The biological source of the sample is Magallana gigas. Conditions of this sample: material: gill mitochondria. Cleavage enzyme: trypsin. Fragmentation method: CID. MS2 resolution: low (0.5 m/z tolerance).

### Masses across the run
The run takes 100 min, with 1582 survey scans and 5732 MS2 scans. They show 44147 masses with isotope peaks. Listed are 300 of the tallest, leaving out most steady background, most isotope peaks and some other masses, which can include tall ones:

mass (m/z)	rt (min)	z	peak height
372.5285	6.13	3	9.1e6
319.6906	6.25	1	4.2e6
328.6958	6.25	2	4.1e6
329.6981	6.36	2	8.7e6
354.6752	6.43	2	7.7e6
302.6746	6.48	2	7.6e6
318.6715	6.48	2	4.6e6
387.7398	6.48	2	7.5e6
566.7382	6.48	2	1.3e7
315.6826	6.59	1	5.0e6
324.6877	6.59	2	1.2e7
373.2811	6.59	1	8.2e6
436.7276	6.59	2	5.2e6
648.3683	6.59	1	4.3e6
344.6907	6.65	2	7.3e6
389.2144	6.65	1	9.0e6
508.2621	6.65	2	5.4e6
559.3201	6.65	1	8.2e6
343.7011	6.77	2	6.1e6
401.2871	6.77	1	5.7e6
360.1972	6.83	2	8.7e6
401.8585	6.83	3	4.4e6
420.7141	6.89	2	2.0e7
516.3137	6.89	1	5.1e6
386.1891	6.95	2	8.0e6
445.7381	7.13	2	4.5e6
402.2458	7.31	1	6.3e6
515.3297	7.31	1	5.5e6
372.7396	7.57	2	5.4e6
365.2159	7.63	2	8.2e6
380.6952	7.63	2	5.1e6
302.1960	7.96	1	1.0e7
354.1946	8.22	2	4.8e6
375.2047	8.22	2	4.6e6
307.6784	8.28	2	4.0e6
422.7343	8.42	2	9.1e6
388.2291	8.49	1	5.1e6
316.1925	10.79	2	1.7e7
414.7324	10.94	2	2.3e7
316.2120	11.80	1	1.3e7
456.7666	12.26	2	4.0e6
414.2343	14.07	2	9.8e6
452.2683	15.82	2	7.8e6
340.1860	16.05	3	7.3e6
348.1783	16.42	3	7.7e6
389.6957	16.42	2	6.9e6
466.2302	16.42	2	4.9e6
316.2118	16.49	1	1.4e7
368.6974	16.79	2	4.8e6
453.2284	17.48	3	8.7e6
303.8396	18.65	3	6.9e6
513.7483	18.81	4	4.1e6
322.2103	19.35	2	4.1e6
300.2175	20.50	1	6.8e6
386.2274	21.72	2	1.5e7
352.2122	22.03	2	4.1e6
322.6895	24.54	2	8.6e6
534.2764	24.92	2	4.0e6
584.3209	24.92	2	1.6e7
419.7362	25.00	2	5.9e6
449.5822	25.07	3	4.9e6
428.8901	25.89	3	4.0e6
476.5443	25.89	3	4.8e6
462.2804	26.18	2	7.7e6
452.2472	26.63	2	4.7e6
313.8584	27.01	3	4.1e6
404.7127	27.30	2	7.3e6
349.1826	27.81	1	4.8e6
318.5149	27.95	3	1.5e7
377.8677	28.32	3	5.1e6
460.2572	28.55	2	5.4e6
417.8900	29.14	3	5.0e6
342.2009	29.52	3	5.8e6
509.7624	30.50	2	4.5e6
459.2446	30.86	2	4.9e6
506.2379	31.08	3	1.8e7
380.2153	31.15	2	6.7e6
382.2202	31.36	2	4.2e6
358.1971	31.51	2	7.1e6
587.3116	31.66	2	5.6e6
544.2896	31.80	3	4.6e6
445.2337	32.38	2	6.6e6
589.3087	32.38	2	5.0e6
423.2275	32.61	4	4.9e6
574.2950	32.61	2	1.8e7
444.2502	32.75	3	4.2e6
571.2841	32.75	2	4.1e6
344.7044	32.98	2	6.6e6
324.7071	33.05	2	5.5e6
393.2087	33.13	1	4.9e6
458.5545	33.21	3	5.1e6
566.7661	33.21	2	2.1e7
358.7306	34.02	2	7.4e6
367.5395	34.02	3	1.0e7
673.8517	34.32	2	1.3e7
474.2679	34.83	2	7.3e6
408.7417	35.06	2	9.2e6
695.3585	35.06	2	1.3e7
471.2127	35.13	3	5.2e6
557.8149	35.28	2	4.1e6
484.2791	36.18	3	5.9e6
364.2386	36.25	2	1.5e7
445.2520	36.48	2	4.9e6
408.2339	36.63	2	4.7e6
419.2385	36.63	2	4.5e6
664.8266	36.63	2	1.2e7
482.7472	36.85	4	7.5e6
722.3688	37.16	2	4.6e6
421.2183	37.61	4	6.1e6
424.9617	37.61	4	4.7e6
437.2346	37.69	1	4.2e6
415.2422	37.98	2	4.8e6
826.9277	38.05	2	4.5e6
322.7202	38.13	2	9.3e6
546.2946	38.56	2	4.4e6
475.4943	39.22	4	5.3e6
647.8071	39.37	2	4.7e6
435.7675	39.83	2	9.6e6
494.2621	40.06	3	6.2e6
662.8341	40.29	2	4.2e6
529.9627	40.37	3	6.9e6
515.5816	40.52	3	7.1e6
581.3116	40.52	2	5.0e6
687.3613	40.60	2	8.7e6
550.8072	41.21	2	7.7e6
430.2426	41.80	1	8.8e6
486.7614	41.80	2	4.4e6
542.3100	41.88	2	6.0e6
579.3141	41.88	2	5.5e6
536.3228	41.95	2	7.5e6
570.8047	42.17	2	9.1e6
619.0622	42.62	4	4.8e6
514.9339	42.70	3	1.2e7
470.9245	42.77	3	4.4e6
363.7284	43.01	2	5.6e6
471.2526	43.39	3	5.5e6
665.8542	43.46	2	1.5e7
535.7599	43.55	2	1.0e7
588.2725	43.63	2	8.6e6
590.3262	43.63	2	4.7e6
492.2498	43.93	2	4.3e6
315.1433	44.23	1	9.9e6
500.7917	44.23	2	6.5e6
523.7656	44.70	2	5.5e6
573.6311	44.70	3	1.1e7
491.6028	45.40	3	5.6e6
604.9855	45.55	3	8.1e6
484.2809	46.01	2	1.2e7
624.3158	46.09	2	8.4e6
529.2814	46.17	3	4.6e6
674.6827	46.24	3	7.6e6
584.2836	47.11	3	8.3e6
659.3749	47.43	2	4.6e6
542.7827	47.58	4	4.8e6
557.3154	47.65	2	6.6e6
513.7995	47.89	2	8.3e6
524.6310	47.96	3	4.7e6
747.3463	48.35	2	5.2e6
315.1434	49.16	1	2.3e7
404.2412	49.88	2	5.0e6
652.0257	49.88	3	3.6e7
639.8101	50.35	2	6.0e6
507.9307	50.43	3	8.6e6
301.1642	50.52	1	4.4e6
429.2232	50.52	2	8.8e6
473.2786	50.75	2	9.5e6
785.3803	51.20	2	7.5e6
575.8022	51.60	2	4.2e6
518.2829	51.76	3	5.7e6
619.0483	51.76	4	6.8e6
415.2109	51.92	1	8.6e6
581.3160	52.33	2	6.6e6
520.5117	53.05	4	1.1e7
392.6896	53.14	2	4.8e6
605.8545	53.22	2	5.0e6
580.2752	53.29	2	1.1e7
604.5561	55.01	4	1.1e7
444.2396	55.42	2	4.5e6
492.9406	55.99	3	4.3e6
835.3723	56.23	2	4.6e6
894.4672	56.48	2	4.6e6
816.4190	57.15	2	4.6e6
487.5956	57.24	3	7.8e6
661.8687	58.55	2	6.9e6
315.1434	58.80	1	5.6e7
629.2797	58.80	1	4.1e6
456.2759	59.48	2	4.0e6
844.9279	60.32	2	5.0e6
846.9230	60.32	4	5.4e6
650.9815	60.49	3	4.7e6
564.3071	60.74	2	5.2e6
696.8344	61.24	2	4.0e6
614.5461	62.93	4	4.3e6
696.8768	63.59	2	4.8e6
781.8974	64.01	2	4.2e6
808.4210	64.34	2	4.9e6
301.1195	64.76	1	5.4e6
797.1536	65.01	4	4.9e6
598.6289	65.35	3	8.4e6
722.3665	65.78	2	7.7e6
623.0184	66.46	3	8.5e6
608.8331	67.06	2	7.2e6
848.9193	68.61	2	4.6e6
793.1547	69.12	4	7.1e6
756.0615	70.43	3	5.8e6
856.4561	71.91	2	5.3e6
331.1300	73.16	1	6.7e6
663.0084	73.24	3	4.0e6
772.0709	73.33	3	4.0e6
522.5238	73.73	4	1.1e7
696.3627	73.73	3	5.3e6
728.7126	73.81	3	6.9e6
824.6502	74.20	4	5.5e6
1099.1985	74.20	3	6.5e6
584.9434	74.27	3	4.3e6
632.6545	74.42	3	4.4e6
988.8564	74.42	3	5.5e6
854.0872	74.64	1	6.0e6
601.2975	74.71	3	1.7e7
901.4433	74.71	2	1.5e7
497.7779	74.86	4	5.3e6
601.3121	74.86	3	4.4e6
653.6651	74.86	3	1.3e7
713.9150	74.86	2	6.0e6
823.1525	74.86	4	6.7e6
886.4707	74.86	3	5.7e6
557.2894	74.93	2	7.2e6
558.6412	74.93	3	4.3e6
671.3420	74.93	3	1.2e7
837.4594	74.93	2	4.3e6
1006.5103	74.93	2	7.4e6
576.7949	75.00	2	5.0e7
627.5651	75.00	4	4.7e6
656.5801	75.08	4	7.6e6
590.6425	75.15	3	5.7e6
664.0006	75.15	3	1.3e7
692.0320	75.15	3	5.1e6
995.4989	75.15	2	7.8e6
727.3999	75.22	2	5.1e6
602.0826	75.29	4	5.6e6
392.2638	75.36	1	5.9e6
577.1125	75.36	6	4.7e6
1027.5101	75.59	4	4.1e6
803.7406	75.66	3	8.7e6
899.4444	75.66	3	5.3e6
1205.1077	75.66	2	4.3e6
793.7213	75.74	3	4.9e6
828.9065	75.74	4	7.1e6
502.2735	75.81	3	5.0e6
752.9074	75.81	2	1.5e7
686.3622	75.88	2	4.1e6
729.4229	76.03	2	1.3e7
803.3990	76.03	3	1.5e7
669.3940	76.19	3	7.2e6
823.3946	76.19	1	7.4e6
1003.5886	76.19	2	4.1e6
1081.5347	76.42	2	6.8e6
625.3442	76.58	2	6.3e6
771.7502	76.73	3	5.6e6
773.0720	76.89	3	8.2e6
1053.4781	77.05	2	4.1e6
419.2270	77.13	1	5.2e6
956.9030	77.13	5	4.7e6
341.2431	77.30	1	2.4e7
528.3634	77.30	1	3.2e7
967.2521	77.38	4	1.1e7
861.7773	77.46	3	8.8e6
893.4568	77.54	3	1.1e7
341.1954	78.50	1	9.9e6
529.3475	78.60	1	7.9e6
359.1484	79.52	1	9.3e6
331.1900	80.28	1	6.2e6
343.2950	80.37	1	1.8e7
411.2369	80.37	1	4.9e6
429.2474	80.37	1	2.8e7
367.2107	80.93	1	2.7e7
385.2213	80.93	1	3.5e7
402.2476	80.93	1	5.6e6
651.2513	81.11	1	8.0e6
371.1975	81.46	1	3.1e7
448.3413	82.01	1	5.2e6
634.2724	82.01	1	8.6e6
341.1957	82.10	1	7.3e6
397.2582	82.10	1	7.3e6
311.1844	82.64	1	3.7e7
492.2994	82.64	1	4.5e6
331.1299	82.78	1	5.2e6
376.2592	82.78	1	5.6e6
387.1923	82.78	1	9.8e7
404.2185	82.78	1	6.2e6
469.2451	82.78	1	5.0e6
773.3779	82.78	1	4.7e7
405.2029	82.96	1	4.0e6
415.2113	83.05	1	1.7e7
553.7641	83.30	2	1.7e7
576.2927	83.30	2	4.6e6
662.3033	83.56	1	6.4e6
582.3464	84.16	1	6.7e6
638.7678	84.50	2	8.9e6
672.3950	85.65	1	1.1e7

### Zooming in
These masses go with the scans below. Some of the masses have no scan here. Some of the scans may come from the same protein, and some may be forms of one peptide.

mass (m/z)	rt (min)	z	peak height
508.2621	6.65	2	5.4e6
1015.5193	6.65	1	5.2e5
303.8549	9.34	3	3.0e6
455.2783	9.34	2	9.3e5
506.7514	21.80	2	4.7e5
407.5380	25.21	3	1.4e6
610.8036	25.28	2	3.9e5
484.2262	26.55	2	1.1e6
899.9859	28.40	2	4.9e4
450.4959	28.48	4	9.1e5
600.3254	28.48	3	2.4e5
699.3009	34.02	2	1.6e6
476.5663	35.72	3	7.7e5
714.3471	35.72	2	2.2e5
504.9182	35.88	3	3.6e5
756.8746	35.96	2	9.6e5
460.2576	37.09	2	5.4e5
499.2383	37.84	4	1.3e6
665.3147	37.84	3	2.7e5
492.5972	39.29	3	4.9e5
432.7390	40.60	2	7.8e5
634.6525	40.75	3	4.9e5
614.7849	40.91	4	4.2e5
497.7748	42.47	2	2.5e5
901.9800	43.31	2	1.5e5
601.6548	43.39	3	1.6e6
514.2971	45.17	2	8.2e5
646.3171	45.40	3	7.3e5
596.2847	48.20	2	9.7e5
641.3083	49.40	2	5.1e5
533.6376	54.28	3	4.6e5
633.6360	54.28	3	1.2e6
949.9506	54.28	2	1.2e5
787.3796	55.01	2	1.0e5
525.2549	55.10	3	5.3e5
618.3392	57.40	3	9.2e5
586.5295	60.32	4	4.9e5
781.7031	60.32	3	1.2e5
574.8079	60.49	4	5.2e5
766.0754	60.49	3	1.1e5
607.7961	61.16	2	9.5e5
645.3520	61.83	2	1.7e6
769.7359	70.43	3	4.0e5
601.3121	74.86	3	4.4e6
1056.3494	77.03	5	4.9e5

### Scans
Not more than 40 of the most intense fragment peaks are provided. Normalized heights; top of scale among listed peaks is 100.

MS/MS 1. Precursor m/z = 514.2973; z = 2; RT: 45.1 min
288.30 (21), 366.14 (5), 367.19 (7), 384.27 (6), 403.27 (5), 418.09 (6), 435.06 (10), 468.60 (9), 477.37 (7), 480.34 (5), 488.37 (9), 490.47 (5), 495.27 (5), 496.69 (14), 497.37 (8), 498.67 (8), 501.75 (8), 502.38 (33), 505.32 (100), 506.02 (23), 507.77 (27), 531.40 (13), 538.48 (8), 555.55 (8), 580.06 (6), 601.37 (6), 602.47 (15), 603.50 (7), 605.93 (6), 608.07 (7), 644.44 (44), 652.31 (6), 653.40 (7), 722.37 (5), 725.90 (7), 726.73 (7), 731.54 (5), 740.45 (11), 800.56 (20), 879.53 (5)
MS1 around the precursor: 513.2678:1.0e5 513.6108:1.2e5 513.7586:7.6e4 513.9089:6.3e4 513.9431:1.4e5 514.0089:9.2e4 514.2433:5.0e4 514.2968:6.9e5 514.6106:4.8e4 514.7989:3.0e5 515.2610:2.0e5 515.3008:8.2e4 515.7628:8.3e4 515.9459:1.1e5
Peak annotations: 288.30 y2 +LR; 403.27 y3 +D; 531.40 y4 +Q; 644.44 y5 +L; 800.56 y7 +GV; 384.27 b4; 497.37 b5 +L; 740.45 b7 +QD; 367.19 b4-NH3; 480.34 b5-NH3; 722.37 b7-H2O; 505.32 prec-H2O++
Interpretation: INGVLQDLR (secure, 99%)

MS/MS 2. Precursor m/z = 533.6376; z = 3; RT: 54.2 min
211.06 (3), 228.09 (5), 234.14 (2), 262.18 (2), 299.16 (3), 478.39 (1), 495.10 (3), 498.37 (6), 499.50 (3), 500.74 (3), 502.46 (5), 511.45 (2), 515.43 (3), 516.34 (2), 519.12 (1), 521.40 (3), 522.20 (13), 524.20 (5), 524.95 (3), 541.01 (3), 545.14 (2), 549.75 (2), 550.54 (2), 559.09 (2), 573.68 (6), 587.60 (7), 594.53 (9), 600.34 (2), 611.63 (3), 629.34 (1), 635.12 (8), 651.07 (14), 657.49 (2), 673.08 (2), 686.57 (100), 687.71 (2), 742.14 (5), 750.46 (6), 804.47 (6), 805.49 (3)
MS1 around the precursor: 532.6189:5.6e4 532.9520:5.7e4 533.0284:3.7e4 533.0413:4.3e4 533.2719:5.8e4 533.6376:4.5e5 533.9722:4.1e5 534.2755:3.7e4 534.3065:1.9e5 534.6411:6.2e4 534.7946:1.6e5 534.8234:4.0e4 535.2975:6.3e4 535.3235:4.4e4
Peak annotations: 594.53 y11++; 651.07 y12++ +L; 686.57 y13++ +A; 228.09 b2 +VQ; 299.16 b3 +A; 211.06 b2-NH3
Interpretation: VQALVQEVFGRAPGK (probable, 90%)

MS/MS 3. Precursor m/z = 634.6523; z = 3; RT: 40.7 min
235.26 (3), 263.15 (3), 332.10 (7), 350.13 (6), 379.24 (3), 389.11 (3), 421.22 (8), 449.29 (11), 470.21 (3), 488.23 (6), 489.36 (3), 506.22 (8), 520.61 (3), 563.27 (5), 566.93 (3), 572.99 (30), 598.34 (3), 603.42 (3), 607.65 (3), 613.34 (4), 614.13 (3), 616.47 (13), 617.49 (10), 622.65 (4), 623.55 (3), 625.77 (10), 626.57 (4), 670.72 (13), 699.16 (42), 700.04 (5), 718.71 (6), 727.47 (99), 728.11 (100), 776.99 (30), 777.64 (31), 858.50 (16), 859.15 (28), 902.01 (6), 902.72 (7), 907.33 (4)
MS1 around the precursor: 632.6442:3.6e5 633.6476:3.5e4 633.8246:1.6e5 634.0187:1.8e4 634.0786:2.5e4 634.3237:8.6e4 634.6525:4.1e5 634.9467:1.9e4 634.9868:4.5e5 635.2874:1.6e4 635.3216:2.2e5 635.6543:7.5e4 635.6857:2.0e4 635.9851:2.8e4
Peak annotations: 613.34 y11++; 670.72 y13++ +GG; 699.16 y14++ +G; 727.47 y15++ +G; 776.99 y16++ +V; 858.50 y17++ +Y; 572.99 y17+++; 902.01 y18++ +S; 350.13 b3 +VSY; 449.29 b4 +V; 506.22 b5 +G; 563.27 b6 +G; 421.22 a4
Interpretation: VSYVGGGGTNTGDALQHIR (probable, 90%)

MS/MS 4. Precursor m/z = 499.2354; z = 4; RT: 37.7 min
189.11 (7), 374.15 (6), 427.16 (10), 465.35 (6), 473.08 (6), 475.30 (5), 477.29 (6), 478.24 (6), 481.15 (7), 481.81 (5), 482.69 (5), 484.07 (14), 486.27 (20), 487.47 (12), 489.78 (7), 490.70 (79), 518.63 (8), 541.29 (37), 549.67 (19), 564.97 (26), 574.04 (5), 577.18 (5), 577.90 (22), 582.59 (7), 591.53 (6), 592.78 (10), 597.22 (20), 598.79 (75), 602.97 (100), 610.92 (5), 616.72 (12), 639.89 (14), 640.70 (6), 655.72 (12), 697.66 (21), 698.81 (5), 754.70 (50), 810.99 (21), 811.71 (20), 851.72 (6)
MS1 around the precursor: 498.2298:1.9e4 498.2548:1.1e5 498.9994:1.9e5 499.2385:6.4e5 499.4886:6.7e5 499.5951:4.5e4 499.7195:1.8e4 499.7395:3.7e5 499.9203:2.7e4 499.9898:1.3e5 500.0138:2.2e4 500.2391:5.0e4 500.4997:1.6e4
Peak annotations: 518.63 y8++; 582.59 y9++ +Q; 639.89 y10++ +D; 427.16 y10+++; 697.66 y11++ +D; 465.35 y11+++; 754.70 y12++ +N; 541.29 y13+++ +L; 602.97 y15+++ +NA; 189.11 b2 +ST; 374.15 b4 +NA; 616.72 b16+++
Interpretation: STNALNDDQWHTVHVEK (probable, 90%)

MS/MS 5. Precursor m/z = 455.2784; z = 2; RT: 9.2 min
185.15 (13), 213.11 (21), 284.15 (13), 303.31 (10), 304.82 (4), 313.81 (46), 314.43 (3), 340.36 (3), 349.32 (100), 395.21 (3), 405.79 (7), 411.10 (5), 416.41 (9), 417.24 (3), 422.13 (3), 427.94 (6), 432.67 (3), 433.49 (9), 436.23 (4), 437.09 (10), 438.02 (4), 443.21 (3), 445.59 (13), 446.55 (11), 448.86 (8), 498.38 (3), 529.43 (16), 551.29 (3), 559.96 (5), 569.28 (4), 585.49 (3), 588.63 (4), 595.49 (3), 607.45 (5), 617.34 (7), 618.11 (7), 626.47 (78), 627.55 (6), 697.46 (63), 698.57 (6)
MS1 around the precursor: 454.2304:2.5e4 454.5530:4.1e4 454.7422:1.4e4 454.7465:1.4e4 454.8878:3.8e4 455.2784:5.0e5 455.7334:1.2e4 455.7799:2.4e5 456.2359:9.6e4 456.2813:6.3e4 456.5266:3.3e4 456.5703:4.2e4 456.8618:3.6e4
Peak annotations: 303.31 y2 +RK; 529.43 y4 +PE; 626.47 y5 +P; 313.81 y5++; 697.46 y6 +A; 349.32 y6++; 405.79 y7++ +I; 213.11 b2 +VI; 284.15 b3 +A; 607.45 b6 +PPE; 185.15 a2; 627.55 y5 13C; 698.57 y6 13C
Interpretation: VIAPPERK (secure, 99%)

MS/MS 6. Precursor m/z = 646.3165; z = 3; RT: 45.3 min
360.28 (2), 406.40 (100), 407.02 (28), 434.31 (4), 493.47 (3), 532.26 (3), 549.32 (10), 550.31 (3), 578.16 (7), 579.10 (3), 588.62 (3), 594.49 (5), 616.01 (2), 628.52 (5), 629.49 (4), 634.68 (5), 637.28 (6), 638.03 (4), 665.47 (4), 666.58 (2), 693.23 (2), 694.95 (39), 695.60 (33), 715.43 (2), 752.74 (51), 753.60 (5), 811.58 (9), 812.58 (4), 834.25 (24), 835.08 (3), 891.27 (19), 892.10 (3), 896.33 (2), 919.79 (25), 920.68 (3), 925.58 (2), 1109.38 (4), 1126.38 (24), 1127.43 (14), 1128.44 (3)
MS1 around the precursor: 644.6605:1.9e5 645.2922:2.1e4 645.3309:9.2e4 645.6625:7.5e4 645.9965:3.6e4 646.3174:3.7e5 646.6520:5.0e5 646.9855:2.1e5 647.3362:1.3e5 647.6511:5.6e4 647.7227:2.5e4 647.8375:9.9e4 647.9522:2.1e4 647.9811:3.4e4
Peak annotations: 811.58 y7; 406.40 y7++; 694.95 y12++; 752.74 y13++ +D; 834.25 y14++ +Y; 891.27 y15++ +N; 919.79 y16++ +G; 434.31 b4; 549.32 b5 +D; 896.33 b8 +PYS; 1126.38 b10 +DD; 532.26 b5-NH3; 550.31 b5 13C; 812.58 y7 13C; 1127.43 b10 13C
Interpretation: VGNYDPYSDDPRLGIQK (secure, 99%)

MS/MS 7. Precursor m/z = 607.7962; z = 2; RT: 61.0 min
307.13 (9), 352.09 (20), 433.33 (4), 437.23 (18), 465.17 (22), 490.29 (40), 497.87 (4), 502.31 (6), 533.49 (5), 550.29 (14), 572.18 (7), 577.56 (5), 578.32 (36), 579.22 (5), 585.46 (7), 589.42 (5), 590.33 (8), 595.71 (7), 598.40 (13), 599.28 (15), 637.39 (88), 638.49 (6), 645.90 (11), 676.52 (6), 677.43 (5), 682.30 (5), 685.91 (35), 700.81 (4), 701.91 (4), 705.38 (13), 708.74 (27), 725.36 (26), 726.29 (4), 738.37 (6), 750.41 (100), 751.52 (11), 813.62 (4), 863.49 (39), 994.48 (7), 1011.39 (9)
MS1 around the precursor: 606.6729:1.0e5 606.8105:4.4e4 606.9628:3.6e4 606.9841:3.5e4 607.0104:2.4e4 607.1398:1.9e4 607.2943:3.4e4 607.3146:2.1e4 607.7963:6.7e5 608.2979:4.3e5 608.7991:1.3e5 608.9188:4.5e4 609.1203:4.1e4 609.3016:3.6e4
Peak annotations: 433.33 y4; 490.29 y5 +G; 637.39 y6 +F; 750.41 y7 +I; 863.49 y8 +I; 497.87 y9++ +M; 352.09 b3 +YGM; 465.17 b4 +I; 578.32 b5 +I; 725.36 b6 +F; 1011.39 b9 +GND; 437.23 a4; 550.29 a5; 579.22 b5 13C; 638.49 y6 13C; 726.29 b6 13C; 751.52 y7 13C
Interpretation: YGMIIFGNDGK (secure, 99%)

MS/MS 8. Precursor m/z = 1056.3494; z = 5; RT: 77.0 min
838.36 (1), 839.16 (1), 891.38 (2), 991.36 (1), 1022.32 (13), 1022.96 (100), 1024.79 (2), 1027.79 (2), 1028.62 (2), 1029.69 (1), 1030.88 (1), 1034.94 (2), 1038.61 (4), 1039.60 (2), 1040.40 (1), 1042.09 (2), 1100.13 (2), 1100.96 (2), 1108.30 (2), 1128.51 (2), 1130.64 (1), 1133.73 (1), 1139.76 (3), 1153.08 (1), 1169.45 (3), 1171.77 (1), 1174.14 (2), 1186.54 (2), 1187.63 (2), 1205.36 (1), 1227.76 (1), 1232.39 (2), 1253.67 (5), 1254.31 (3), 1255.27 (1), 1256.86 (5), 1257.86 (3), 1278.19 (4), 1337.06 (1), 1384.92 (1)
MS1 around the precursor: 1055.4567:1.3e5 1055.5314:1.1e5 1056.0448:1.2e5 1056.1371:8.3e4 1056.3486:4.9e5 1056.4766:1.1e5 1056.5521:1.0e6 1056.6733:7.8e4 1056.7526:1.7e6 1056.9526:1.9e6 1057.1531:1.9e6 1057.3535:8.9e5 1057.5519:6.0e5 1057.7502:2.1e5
Peak annotations: no assignments
Interpretation: none found

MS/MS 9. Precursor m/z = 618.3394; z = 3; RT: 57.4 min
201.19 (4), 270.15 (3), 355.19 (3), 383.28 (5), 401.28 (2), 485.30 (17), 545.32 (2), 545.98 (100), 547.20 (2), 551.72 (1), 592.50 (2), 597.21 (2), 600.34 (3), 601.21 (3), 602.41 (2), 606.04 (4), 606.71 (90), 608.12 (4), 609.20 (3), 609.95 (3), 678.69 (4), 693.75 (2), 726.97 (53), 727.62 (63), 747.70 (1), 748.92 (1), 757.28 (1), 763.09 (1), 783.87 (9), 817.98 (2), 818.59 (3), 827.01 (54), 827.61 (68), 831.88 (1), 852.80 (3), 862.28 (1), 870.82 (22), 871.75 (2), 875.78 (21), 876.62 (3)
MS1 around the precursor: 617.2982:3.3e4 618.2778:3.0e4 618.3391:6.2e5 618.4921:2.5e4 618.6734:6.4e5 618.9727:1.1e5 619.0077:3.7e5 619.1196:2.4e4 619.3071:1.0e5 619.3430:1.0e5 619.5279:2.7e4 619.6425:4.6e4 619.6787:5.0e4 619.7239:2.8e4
Peak annotations: 726.97 y12++; 485.30 y12+++; 783.87 y13++ +L; 827.01 y14++ +S; 201.19 b2 +VT; 401.28 b4 +SL; 817.98 y14-H2O++; 270.15 b3-H2O; 383.28 b4-H2O
Interpretation: VTSLMKKGNM[Oxidation]ISTWLK (favoured, 70%); VTSLM[Oxidation]KKGNMISTWLK (outside chance, 5%)

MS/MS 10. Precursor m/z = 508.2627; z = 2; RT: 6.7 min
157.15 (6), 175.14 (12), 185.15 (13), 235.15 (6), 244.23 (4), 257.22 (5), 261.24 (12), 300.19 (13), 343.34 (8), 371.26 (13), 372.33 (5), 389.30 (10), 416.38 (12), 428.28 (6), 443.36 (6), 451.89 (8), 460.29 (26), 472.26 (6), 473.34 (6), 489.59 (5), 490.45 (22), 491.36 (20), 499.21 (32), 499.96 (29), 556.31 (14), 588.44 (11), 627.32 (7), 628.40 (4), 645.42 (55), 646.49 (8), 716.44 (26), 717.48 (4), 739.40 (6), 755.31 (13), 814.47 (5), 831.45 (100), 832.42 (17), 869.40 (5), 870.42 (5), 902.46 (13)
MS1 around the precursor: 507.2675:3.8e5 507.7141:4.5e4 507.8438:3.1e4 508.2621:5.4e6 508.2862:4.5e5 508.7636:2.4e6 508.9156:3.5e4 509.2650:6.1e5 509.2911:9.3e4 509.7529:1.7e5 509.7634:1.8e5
Peak annotations: 261.24 y2 +NK; 389.30 y3 +Q; 460.29 y4 +A; 588.44 y5 +Q; 645.42 y6 +G; 716.44 y7 +A; 831.45 y8 +D; 416.38 y8++; 902.46 y9 +A; 451.89 y9++; 185.15 b2 +IA; 300.19 b3 +D; 371.26 b4 +A; 428.28 b5 +G; 556.31 b6 +Q; 627.32 b7 +A; 755.31 b8 +Q; 869.40 b9 +N; 244.23 y2-NH3; 814.47 y8-NH3; 157.15 a2; 343.34 a4; 499.21 prec-H2O++; 646.49 y6 13C; 717.48 y7 13C; 832.42 y8 13C
Interpretation: IADAGQAQNK (secure, 99%)

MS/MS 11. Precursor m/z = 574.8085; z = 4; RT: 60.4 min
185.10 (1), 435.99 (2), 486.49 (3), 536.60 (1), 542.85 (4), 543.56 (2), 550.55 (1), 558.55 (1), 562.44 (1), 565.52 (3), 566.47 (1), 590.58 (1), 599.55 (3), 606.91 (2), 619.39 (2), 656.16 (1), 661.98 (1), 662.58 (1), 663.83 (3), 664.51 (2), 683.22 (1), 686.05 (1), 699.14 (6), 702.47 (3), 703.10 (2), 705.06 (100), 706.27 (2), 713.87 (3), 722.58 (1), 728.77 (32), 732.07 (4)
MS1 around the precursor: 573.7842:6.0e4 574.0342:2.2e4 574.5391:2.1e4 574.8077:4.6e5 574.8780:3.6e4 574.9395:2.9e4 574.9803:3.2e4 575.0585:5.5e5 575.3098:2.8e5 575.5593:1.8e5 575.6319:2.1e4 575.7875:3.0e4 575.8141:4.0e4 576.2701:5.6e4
Peak annotations: 486.49 y9++; 542.85 y10++ +L; 599.55 y11++ +L; 728.77 y21+++; 705.06 y20+++ or b14-H2O++
Interpretation: IAGAESLTKDLLLTGHEDGTVR (secure, 99%)

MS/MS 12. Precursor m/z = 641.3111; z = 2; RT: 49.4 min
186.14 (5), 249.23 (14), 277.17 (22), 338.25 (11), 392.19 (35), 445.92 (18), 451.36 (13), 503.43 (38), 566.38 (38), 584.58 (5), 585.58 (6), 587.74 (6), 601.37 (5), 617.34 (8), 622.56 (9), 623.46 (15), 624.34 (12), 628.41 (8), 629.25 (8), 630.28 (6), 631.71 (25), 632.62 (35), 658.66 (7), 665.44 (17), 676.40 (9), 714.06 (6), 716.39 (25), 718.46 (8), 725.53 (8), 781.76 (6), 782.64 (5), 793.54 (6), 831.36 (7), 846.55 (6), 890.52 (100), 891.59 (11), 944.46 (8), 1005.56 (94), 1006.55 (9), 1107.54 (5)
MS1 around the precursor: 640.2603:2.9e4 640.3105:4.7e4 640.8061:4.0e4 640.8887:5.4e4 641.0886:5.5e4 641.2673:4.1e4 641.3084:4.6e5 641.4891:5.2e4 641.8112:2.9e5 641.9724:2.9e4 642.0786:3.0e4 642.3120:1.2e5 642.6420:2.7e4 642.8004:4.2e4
Peak annotations: 338.25 y2 +YR; 451.36 y3 +L; 566.38 y4 +D; 665.44 y5 +V; 793.54 y6 +Q; 890.52 y7 +P; 445.92 y7++; 1005.56 y8 +D; 503.43 y8++; 277.17 b2 +FE; 392.19 b3 +D; 617.34 b5 +PQ; 716.39 b6 +V; 831.36 b7 +D; 944.46 b8 +L; 1107.54 b9 +Y; 249.23 a2; 632.62 prec-H2O++; 891.59 y7 13C; 1006.55 y8 13C
Interpretation: FEDPQVDLYR (secure, 99%)

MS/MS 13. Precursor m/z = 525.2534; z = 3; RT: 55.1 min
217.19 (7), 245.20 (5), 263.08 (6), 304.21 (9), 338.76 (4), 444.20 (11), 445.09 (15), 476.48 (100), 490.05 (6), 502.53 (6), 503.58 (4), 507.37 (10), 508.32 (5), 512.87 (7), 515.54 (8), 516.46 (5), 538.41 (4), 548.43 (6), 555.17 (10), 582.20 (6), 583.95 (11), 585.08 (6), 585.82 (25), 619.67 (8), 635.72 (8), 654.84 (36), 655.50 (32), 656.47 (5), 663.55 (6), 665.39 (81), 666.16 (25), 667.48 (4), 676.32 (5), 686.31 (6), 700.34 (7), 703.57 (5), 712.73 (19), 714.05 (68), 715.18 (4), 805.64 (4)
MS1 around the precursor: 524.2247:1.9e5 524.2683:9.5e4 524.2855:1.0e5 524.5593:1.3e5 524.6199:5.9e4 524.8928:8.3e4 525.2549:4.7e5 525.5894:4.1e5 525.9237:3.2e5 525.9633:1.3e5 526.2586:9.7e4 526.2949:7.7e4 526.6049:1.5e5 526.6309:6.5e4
Peak annotations: 304.21 y2 +ER; 676.32 y5 +KDE; 338.76 y5++; 445.09 y7++ +IV; 502.53 y8++ +D; 583.95 y9++ +Y; 665.39 y10++ +Y; 444.20 y10+++; 714.05 y11++ +P; 476.48 y11+++; 245.20 b2 +FP; 686.31 b5 +YYD; 635.72 b10++; 700.34 b11++ +E
Interpretation: FPYYDIVKDEER (secure, 99%)

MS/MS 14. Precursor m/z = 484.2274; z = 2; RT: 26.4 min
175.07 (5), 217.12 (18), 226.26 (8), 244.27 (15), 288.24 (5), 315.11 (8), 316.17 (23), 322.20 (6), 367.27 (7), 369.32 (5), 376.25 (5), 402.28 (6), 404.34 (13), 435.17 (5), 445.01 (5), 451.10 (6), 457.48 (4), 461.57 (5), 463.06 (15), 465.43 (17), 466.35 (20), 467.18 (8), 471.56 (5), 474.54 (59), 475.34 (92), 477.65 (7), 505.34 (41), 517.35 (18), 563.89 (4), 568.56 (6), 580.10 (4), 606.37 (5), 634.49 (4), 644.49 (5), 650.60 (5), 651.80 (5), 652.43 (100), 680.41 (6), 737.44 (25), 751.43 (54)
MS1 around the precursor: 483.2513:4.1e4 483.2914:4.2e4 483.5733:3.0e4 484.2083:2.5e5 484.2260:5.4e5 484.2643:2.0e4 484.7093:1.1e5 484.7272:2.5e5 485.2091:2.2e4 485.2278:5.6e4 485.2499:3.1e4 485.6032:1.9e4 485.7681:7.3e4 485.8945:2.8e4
Peak annotations: 175.07 y1 +R; 404.34 y3 +ND; 505.34 y4 +T; 652.43 y5 +F; 751.43 y6 +V; 376.25 y6++; 217.12 b2 +TD; 316.17 b3 +V; 463.06 b4 +F; 244.27 y4-H2O++; 634.49 y5-H2O; 288.24 a3; 475.34 prec-H2O++
Interpretation: TDVFTNDR (secure, 99%)

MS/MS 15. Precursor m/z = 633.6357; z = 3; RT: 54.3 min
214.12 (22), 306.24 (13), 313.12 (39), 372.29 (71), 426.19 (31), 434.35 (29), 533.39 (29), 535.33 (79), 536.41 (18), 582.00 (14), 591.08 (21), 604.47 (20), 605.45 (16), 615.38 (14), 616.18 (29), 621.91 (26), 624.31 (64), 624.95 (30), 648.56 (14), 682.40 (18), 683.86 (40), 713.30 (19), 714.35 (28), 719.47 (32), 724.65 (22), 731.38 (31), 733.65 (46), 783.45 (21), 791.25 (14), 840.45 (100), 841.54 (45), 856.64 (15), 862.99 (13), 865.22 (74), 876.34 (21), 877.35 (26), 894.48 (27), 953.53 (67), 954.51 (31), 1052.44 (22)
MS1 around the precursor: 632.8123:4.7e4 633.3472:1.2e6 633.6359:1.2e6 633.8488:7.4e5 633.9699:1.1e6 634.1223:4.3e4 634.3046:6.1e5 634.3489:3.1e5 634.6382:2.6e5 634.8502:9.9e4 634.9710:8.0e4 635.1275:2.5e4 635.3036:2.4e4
Peak annotations: 306.24 y2 +MR; 434.35 y3 +Q; 533.39 y4 +V; 604.47 y5 +A; 719.47 y6 +D; 865.22 y14++; 591.08 b10++; 648.56 b11++ +D; 683.86 b12++ +A; 733.65 b13++ +V; 862.99 b15++ +QM; 582.00 b10-H2O++; 724.65 b13-H2O++
Interpretation: GIEDKEPFTYDAVQMR (probable, 90%)

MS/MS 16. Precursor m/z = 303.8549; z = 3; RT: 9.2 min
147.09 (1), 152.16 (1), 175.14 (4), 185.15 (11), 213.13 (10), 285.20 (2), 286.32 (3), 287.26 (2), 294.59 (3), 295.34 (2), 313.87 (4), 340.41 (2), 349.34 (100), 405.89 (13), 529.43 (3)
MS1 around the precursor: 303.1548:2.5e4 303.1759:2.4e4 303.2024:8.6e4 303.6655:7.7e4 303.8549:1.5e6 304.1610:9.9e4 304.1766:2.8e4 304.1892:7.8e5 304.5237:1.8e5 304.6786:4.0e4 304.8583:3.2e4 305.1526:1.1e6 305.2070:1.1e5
The same neutral mass as scan 5, in a different charge state and at about the same time. Recurring here: that scan's b2, y4, y5++, y6++ and y7++.
Peak annotations: 529.43 y4; 313.87 y5++ +P; 349.34 y6++ +A; 405.89 y7++ +I; 213.13 b2 +VI; 286.32 y2-NH3; 185.15 a2
Interpretation: VIAPPERK (secure, 99%)

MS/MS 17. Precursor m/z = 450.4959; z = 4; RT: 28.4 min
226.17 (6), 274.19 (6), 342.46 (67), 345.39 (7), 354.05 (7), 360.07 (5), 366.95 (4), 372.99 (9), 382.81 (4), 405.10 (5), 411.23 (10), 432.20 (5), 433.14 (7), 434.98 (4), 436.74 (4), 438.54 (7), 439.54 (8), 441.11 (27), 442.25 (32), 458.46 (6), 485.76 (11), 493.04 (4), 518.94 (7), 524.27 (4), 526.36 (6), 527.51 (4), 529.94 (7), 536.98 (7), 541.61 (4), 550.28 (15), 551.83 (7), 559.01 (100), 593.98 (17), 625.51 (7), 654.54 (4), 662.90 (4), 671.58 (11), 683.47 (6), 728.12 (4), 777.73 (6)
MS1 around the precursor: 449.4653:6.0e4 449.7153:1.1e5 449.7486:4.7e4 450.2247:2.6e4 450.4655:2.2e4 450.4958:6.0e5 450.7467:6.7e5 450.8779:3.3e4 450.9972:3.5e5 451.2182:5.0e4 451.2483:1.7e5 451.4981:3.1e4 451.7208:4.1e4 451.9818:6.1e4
Peak annotations: 458.46 y4; 683.47 y6 +PQ; 342.46 y6++; 559.01 b10++; 372.99 b10+++; 671.58 b12++ +PQ; 777.73 b14++ +LV; 441.11 y8-H2O++; 442.25 b8-H2O++ or b12-H2O+++; 485.76 b13+++ or y13+++
Interpretation: SKEGDRVETNPQLVVK (probable, 90%)

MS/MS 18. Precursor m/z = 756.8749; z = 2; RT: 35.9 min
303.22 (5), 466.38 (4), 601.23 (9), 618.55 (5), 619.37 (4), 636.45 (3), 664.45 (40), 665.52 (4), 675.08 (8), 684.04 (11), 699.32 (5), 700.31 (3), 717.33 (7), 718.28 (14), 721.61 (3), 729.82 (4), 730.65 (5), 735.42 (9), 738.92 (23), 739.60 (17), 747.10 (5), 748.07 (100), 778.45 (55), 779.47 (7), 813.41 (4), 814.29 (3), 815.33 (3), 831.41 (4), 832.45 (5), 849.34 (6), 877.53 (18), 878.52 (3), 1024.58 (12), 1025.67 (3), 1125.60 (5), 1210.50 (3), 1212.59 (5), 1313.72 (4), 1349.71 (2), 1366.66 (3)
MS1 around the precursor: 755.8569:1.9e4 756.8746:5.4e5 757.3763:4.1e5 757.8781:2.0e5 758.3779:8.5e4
Peak annotations: 303.22 y2 +RQ; 466.38 y3 +Y; 664.45 y5 +PT; 778.45 y6 +N; 877.53 y7 +V; 1024.58 y8 +F; 1125.60 y9 +T; 1212.59 y10 +S; 1313.72 y11 +T; 636.45 b6; 735.42 b7 +V; 849.34 b8 +N; 1210.50 b11 +PTY; 717.33 b7-H2O; 718.28 b7-NH3; 831.41 b8-H2O; 832.45 b8-NH3; 1349.71 b12-NH3; 675.08 b12-H2O++; 684.04 b12++ or y12-H2O++; 748.07 prec-H2O++; 665.52 y5 13C; 779.47 y6 13C; 878.52 y7 13C; 1025.67 y8 13C
Interpretation: QATSTFVNPTYRQ (secure, 99%)

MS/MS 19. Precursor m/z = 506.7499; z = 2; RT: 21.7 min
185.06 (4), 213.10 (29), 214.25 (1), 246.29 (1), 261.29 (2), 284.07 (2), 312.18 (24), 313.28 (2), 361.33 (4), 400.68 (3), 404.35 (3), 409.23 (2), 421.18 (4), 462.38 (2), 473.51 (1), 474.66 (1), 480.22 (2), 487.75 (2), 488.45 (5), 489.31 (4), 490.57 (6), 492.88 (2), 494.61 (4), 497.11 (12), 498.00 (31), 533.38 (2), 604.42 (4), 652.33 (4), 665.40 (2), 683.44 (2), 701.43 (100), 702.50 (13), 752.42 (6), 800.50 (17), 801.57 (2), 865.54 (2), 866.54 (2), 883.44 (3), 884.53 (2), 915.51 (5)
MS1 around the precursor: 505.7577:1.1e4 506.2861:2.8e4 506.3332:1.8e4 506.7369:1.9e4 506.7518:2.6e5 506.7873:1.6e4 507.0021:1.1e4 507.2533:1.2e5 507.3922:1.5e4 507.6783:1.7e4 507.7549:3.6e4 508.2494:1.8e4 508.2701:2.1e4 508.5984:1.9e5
Peak annotations: 361.33 y3 +VDK; 533.38 y5 +GD; 604.42 y6 +A; 701.43 y7 +P; 800.50 y8 +V; 915.51 y9 +D; 213.10 b2 +PD; 312.18 b3 +V; 652.33 b7; 866.54 b9 +VD; 185.06 a2; 498.00 prec-H2O++; 702.50 y7 13C; 801.57 y8 13C
Interpretation: PDVPAGDVDK (secure, 99%)

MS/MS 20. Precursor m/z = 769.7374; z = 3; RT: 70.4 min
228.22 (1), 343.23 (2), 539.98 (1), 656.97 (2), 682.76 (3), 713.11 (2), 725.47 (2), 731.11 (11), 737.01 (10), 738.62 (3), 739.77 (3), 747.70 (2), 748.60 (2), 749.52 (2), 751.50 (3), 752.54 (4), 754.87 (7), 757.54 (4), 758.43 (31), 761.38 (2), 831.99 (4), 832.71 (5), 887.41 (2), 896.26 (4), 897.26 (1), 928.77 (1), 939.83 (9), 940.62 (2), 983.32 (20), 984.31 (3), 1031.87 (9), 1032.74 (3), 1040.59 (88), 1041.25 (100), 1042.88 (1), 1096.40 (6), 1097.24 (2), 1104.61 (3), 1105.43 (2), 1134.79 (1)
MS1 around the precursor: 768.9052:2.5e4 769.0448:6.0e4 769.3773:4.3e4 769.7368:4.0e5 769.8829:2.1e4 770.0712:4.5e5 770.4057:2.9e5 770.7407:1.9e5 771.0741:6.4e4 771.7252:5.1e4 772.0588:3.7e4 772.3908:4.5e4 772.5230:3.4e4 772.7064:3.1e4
Peak annotations: 752.54 y6; 682.76 y12++; 831.99 y14++ +WL; 896.26 y15++ +Q; 939.83 y16++ +S; 983.32 y17++ +S; 1040.59 y18++ +D; 1104.61 y19++ +Q; 737.01 y19+++; 1031.87 y18-H2O++ or y18-NH3++
Interpretation: VQDSSQWLAVDLGREYVITK (secure, 99%)

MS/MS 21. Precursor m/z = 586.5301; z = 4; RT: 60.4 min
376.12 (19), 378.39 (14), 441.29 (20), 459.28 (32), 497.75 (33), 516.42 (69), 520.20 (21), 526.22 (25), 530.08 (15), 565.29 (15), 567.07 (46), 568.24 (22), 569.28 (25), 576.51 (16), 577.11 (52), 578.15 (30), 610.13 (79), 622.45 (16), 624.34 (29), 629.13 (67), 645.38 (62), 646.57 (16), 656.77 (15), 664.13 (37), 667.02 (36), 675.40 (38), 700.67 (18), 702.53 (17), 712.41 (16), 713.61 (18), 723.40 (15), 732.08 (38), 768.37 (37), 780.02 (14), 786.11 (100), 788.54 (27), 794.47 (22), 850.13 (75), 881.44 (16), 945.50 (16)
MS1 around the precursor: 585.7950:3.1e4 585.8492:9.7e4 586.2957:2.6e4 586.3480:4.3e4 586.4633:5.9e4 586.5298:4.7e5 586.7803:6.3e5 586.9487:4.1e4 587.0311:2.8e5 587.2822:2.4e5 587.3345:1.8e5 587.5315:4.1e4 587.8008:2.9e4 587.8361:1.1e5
Peak annotations: 459.28 y4; 516.42 y5 +G; 645.38 y6 +E; 675.40 y11++; 732.08 y12++ +L; 788.54 y13++ +L; 526.22 y13+++; 664.13 y17+++; 702.53 y18+++ +D; 768.37 b7; 881.44 b8 +L; 497.75 b9++ +L; 712.41 b12++ +YHE; 786.11 b13++ +F; 850.13 b14++ +Q; 567.07 b14+++; 610.13 b15+++ +E; 629.13 b16+++ +G; 441.29 b8++ or y4-H2O; 646.57 y6 13C
Interpretation: THDEDGILLYHEFQEGGNIR (secure, 99%)

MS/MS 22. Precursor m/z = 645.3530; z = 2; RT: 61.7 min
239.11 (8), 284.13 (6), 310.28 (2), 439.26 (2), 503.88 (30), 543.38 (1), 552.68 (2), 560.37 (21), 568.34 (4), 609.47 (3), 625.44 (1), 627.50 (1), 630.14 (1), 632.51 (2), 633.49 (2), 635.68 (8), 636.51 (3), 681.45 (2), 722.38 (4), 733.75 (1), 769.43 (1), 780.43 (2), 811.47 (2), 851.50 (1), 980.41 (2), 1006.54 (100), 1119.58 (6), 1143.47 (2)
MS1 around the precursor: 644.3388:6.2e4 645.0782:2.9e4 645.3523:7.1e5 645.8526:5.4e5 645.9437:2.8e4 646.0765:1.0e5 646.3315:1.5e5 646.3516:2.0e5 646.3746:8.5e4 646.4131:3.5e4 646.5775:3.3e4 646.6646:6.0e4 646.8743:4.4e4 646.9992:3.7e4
Peak annotations: 310.28 y2 +YK; 439.26 y3 +E; 568.34 y4 +E; 681.45 y5 +L; 1006.54 y8 +PEV; 503.88 y8++; 1119.58 y9 +I; 560.37 y9++; 284.13 b3 +VAI; 609.47 b6 +PEV; 722.38 b7 +L; 851.50 b8 +E; 1143.47 b10 +EY
Interpretation: VAIPEVLEEYK (secure, 99%)

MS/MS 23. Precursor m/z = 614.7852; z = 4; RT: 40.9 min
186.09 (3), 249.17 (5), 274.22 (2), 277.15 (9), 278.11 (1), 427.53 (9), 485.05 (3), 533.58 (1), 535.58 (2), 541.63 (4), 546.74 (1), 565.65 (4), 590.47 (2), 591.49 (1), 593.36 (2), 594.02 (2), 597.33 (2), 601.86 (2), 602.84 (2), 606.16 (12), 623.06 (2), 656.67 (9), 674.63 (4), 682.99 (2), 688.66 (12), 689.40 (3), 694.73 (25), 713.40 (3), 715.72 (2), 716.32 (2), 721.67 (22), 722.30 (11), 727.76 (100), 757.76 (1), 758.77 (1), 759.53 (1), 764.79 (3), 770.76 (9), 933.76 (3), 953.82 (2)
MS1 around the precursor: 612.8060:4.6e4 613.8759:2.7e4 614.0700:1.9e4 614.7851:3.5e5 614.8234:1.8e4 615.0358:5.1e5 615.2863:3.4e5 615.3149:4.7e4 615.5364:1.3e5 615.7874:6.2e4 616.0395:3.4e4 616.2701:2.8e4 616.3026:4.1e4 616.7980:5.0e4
Peak annotations: 427.53 y7++; 485.05 y8++ +N[Deamidated]; 674.63 y11++ +DYT; 933.76 y16++; 656.67 y17+++ +T; 727.76 y19+++ +VN; 770.76 y20+++ +E; 277.15 b2 +FE; 249.17 a2; 694.73 b12++ or y18+++
Interpretation: FEVNTPNHGIDYTN[Deamidated]GQQHEVR (favoured, 75%)

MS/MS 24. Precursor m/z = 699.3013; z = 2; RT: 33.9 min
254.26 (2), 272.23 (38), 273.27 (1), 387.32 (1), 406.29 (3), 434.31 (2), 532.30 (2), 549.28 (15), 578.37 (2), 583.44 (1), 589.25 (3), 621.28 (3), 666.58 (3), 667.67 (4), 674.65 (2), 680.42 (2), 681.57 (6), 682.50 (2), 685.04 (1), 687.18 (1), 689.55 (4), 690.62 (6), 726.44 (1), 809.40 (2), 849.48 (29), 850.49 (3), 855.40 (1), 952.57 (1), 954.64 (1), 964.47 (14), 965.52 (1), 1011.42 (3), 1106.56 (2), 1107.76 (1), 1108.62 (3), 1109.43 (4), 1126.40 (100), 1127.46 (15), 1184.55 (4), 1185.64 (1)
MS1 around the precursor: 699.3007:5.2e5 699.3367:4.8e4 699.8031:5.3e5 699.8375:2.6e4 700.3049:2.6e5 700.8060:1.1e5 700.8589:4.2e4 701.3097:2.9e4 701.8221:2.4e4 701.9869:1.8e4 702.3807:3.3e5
Relative to scan 6, this peptide measures about 539.34 Da lighter. Recurring here: that scan's b4, b5 and b10. Moved by the same mass, divided by the ion's charge: scan 6's y7 to 272.23 (y2 here), y15++ to 621.28 (y10++ here).
Peak annotations: 272.23 y2 +PR; 589.25 y5 +SDD; 849.48 y7 +PY; 964.47 y8 +D; 1127.46 y9 +Y; 621.28 y10++ +N; 434.31 b4; 549.28 b5 +D; 809.40 b7 +PY; 1011.42 b9 +SD; 1126.40 b10 +D; 532.30 b5-NH3; 406.29 a4; 850.49 y7 13C; 965.52 y8 13C
Interpretation: VGNYDPYSDDPR (secure, 99%)

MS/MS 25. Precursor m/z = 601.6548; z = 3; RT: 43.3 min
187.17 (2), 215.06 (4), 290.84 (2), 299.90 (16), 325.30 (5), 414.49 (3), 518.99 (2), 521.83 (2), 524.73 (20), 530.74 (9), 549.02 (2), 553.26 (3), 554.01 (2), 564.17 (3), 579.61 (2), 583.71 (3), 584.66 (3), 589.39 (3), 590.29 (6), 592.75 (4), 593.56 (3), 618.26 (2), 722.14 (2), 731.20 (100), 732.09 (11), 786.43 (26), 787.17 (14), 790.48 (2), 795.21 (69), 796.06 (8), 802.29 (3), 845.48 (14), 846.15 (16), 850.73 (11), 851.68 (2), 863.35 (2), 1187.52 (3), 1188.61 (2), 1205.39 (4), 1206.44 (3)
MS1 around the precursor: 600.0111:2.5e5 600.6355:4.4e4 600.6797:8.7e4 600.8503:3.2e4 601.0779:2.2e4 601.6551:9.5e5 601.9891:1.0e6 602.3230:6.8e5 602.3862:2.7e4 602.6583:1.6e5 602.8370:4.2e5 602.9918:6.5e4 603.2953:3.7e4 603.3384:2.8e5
Peak annotations: 299.90 y5++; 524.73 y9++; 553.26 y10++ +G; 731.20 y13++ +PEE; 795.21 y14++ +Q; 530.74 y14+++; 845.48 y15++ +T; 564.17 y15+++; 215.06 b2 +IT; 1205.39 b11; 325.30 b3-H2O; 1187.52 b11-H2O; 187.17 a2; 1188.61 b11-H2O 13C; 1206.44 b11 13C
Interpretation: ITQPEEGATYDPLLKK (probable, 90%)

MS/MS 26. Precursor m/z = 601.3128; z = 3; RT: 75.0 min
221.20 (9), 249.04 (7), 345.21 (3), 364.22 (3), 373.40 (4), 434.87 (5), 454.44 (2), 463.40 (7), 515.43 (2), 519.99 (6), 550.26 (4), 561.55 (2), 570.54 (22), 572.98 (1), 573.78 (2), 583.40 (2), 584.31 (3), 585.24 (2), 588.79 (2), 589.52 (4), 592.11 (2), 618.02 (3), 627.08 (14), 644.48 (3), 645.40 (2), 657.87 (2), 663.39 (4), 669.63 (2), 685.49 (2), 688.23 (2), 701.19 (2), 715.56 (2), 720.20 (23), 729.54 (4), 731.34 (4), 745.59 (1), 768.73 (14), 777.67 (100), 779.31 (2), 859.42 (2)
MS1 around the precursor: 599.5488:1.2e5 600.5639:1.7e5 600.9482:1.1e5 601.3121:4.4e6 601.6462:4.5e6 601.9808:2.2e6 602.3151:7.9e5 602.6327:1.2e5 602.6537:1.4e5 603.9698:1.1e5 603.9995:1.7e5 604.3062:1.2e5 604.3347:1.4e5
Peak annotations: 345.21 y3 +LGR; 515.43 y5 +GI; 731.34 y7 +TD; 434.87 y8++ +H; 463.40 y9++ +G; 519.99 y10++ +I; 570.54 y11++ +T; 627.08 y12++ +L; 720.20 y13++ +W; 777.67 y14++ +D; 249.04 b2 +TF; 364.22 b3 +D; 550.26 b4 +W; 663.39 b5 +L; 644.48 b11++; 729.54 b13++ +GI; 618.02 y12-H2O++; 859.42 b7-H2O; 221.20 a2; 768.73 y14-H2O++ or y14-NH3++
Interpretation: TFDWLTIGHTDGILGR (secure, 99%)

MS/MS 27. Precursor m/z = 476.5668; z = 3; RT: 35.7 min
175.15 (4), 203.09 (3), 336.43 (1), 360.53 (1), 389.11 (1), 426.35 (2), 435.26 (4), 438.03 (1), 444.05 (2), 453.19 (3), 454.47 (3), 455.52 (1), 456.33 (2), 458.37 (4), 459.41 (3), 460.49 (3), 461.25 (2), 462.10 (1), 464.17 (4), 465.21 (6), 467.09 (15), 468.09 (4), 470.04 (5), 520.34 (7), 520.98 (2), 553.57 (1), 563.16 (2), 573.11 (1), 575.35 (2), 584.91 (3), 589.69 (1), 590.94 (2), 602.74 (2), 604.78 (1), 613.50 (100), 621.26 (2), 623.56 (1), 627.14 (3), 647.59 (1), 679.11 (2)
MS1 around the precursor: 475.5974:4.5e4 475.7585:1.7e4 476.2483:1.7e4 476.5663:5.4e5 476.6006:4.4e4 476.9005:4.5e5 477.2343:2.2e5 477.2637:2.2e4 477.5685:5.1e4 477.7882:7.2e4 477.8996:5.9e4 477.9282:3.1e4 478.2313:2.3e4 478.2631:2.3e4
Peak annotations: 435.26 y7++; 520.34 y9++ +AV; 584.91 y10++ +E; 613.50 y11++ +G; 679.11 y12++ +M; 203.09 b2 +AM
Interpretation: AMGEAVQMIHQGR (secure, 99%)

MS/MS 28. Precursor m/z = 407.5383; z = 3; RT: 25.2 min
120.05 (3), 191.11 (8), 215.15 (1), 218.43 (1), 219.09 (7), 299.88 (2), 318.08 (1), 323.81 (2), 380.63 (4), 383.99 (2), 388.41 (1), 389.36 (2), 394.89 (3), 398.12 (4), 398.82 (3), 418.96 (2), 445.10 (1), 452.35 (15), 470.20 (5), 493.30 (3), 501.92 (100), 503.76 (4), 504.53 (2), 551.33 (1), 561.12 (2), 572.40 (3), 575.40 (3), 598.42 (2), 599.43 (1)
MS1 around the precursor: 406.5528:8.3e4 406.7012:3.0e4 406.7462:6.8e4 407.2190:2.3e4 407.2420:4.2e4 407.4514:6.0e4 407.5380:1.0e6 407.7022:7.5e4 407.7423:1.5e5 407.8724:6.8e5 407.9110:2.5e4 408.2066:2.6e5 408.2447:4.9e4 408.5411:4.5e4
Peak annotations: 389.36 y3 +VDR; 394.89 y6++ +RQD; 452.35 y7++ +D; 501.92 y8++ +V; 575.40 y9++ +F; 219.09 b2 +AF; 572.40 b5-NH3; 191.11 a2; 120.05 F immonium
Interpretation: AFVDRQDVDR (secure, 99%)

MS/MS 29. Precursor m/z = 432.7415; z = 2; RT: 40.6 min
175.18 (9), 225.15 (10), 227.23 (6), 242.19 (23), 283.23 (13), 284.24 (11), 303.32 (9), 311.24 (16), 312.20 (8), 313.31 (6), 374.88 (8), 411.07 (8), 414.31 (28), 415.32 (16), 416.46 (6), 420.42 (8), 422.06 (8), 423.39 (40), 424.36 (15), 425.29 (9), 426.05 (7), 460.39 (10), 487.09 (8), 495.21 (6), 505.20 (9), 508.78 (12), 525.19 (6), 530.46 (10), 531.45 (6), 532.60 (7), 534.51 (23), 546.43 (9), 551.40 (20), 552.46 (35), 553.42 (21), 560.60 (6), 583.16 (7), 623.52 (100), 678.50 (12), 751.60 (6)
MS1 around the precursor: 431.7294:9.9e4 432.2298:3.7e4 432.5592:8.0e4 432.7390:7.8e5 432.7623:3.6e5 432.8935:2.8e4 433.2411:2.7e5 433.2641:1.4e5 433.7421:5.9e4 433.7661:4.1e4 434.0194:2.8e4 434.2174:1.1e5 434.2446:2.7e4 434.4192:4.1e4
Peak annotations: no assignments
Interpretation: unassigned

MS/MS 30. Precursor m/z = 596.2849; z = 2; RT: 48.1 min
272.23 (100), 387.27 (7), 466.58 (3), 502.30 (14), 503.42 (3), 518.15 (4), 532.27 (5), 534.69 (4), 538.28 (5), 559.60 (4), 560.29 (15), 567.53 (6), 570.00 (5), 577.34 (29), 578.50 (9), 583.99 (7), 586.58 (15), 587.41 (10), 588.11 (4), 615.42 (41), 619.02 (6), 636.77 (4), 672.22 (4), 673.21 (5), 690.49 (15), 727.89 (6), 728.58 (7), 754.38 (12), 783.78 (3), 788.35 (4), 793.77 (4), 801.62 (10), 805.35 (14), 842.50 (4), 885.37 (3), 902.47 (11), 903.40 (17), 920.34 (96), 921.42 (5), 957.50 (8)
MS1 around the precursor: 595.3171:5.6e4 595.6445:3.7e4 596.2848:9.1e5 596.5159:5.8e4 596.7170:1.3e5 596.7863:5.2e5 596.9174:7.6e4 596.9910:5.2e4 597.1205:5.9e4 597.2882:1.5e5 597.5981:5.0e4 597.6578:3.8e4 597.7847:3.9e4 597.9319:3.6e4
Peak annotations: 272.23 y2 +PR; 387.27 y3 +D; 502.30 y4 +D; 615.42 y5 +L; 728.58 y6 +I; 842.50 y7 +N; 957.50 y8 +D; 577.34 b5; 690.49 b6 +L; 805.35 b7 +D; 920.34 b8 +D; 560.29 b5-NH3; 788.35 b7-NH3; 902.47 b8-H2O; 903.40 b8-NH3; 503.42 y4 13C; 578.50 b5 13C; 921.42 b8 13C
Interpretation: FSDNILDDPR (secure, 99%)

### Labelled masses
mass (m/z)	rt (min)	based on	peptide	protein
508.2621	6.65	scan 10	IADAGQAQNK	Lethal(2) giant larvae-like protein 1 (K1PU46)
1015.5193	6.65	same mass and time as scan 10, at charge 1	IADAGQAQNK	Lethal(2) giant larvae-like protein 1 (K1PU46)
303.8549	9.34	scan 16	VIAPPERK	Actin (O17320)
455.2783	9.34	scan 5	VIAPPERK	Actin (O17320)
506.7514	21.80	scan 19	PDVPAGDVDK	Cytochrome c domain-containing protein (A0A8W8MEF6)
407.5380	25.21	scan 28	AFVDRQDVDR	a variant or close relative of Uncharacterized protein (A0A8W8MH17)
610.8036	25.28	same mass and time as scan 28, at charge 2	AFVDRQDVDR	a variant or close relative of Uncharacterized protein (A0A8W8MH17)
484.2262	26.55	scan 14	TDVFTNDR	Hypoxia up-regulated protein 1 (K1QBF7)
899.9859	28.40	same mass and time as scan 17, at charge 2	SKEGDRVETNPQLVVK	Hypoxia up-regulated protein 1 (K1QBF7)
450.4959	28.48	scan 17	SKEGDRVETNPQLVVK	Hypoxia up-regulated protein 1 (K1QBF7)
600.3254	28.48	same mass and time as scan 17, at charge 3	SKEGDRVETNPQLVVK	Hypoxia up-regulated protein 1 (K1QBF7)
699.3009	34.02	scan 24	VGNYDPYSDDPR	Lethal(2) giant larvae-like protein 1 (K1PU46)
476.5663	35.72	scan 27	AMGEAVQMIHQGR	10-formyltetrahydrofolate dehydrogenase (A0A8W8LWV5)
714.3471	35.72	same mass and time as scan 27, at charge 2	AMGEAVQMIHQGR	10-formyltetrahydrofolate dehydrogenase (A0A8W8LWV5)
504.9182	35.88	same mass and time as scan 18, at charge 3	QATSTFVNPTYRQ	Integrin beta (A0A8W8MDA9)
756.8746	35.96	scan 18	QATSTFVNPTYRQ	Integrin beta (A0A8W8MDA9)
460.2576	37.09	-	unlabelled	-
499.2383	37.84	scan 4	STNALNDDQWHTVHVEK	Neurexin-4 (K1Q109)
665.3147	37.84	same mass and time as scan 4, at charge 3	STNALNDDQWHTVHVEK	Neurexin-4 (K1Q109)
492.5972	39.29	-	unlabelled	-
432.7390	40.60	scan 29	unlabelled	-
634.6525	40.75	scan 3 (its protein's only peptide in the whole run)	VSYVGGGGTNTGDALQHIR	VWFA domain-containing protein (A0A8W8ITY3) (rests on one peptide)
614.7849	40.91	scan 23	FEVNTPNHGIDYTN[Deamidated]GQQHEVR (uncertain)	Neurexin-4 (K1Q109), if the peptide is right
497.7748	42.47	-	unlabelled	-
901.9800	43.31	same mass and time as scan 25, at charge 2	ITQPEEGATYDPLLKK	10-formyltetrahydrofolate dehydrogenase (A0A8W8LWV5)
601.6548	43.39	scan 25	ITQPEEGATYDPLLKK	10-formyltetrahydrofolate dehydrogenase (A0A8W8LWV5)
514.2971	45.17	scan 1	INGVLQDLR	Neurexin-4 (K1Q109)
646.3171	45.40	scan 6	VGNYDPYSDDPRLGIQK	Lethal(2) giant larvae-like protein 1 (K1PU46)
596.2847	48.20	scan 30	FSDNILDDPR	Neurexin-4 (K1Q109)
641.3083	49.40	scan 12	FEDPQVDLYR	Hypoxia up-regulated protein 1 (K1QBF7)
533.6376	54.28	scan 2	VQALVQEVFGRAPGK	Stress-70 protein, mitochondrial (K1P9D0)
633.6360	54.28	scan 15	GIEDKEPFTYDAVQMR	10-formyltetrahydrofolate dehydrogenase (A0A8W8LWV5)
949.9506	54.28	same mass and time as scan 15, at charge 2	GIEDKEPFTYDAVQMR	10-formyltetrahydrofolate dehydrogenase (A0A8W8LWV5)
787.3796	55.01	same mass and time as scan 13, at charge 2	FPYYDIVKDEER	Hypoxia up-regulated protein 1 (K1QBF7)
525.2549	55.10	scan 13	FPYYDIVKDEER	Hypoxia up-regulated protein 1 (K1QBF7)
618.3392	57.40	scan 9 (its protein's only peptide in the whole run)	VTSLMKKGNM[Oxidation]ISTWLK (uncertain)	Receptor-type tyrosine-protein phosphatase kappa (K1QRA3), if the peptide is right (rests on one peptide)
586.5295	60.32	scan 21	THDEDGILLYHEFQEGGNIR	Neurexin-4 (K1Q109)
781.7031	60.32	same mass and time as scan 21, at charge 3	THDEDGILLYHEFQEGGNIR	Neurexin-4 (K1Q109)
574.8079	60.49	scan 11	IAGAESLTKDLLLTGHEDGTVR	Lethal(2) giant larvae-like protein 1 (K1PU46)
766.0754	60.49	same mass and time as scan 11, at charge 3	IAGAESLTKDLLLTGHEDGTVR	Lethal(2) giant larvae-like protein 1 (K1PU46)
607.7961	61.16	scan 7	YGMIIFGNDGK	10-formyltetrahydrofolate dehydrogenase (A0A8W8LWV5)
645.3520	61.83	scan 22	VAIPEVLEEYK	10-formyltetrahydrofolate dehydrogenase (A0A8W8LWV5)
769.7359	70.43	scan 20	VQDSSQWLAVDLGREYVITK	Neurexin-4 (K1Q109)
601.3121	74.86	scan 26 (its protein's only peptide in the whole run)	TFDWLTIGHTDGILGR	Extracellular superoxide dismutase [Cu-Zn] (K1QLW5) (rests on one peptide)
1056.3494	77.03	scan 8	unlabelled	-

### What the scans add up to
- Scans 1, 4, 20, 21 and 30: 5 peptides of Neurexin-4 (CGI_10021955, K1Q109, Magallana gigas). These scans cover residues 102-121, 429-448, 898-914, 969-977 and 1156-1165 of its 1441 residues. Scan 23 may belong here too.
- Scans 6, 10, 11 and 24: 4 peptides of Lethal(2) giant larvae-like protein 1 (CGI_10007347, K1PU46, Magallana gigas). These scans cover residues 930-939, 953-974 and 1023-1039 of its 1652 residues.
- Scans 7, 15, 22, 25 and 27: 5 peptides of 10-formyltetrahydrofolate dehydrogenase (A0A8W8LWV5, Magallana gigas). These scans cover residues 64-74, 175-187, 191-206, 274-284 and 395-410 of its 904 residues.
- Scans 12, 13, 14 and 17: 4 peptides of Hypoxia up-regulated protein 1 (CGI_10027129, K1QBF7, Magallana gigas). These scans cover residues 112-121, 124-135, 254-269 and 302-309 of its 1022 residues.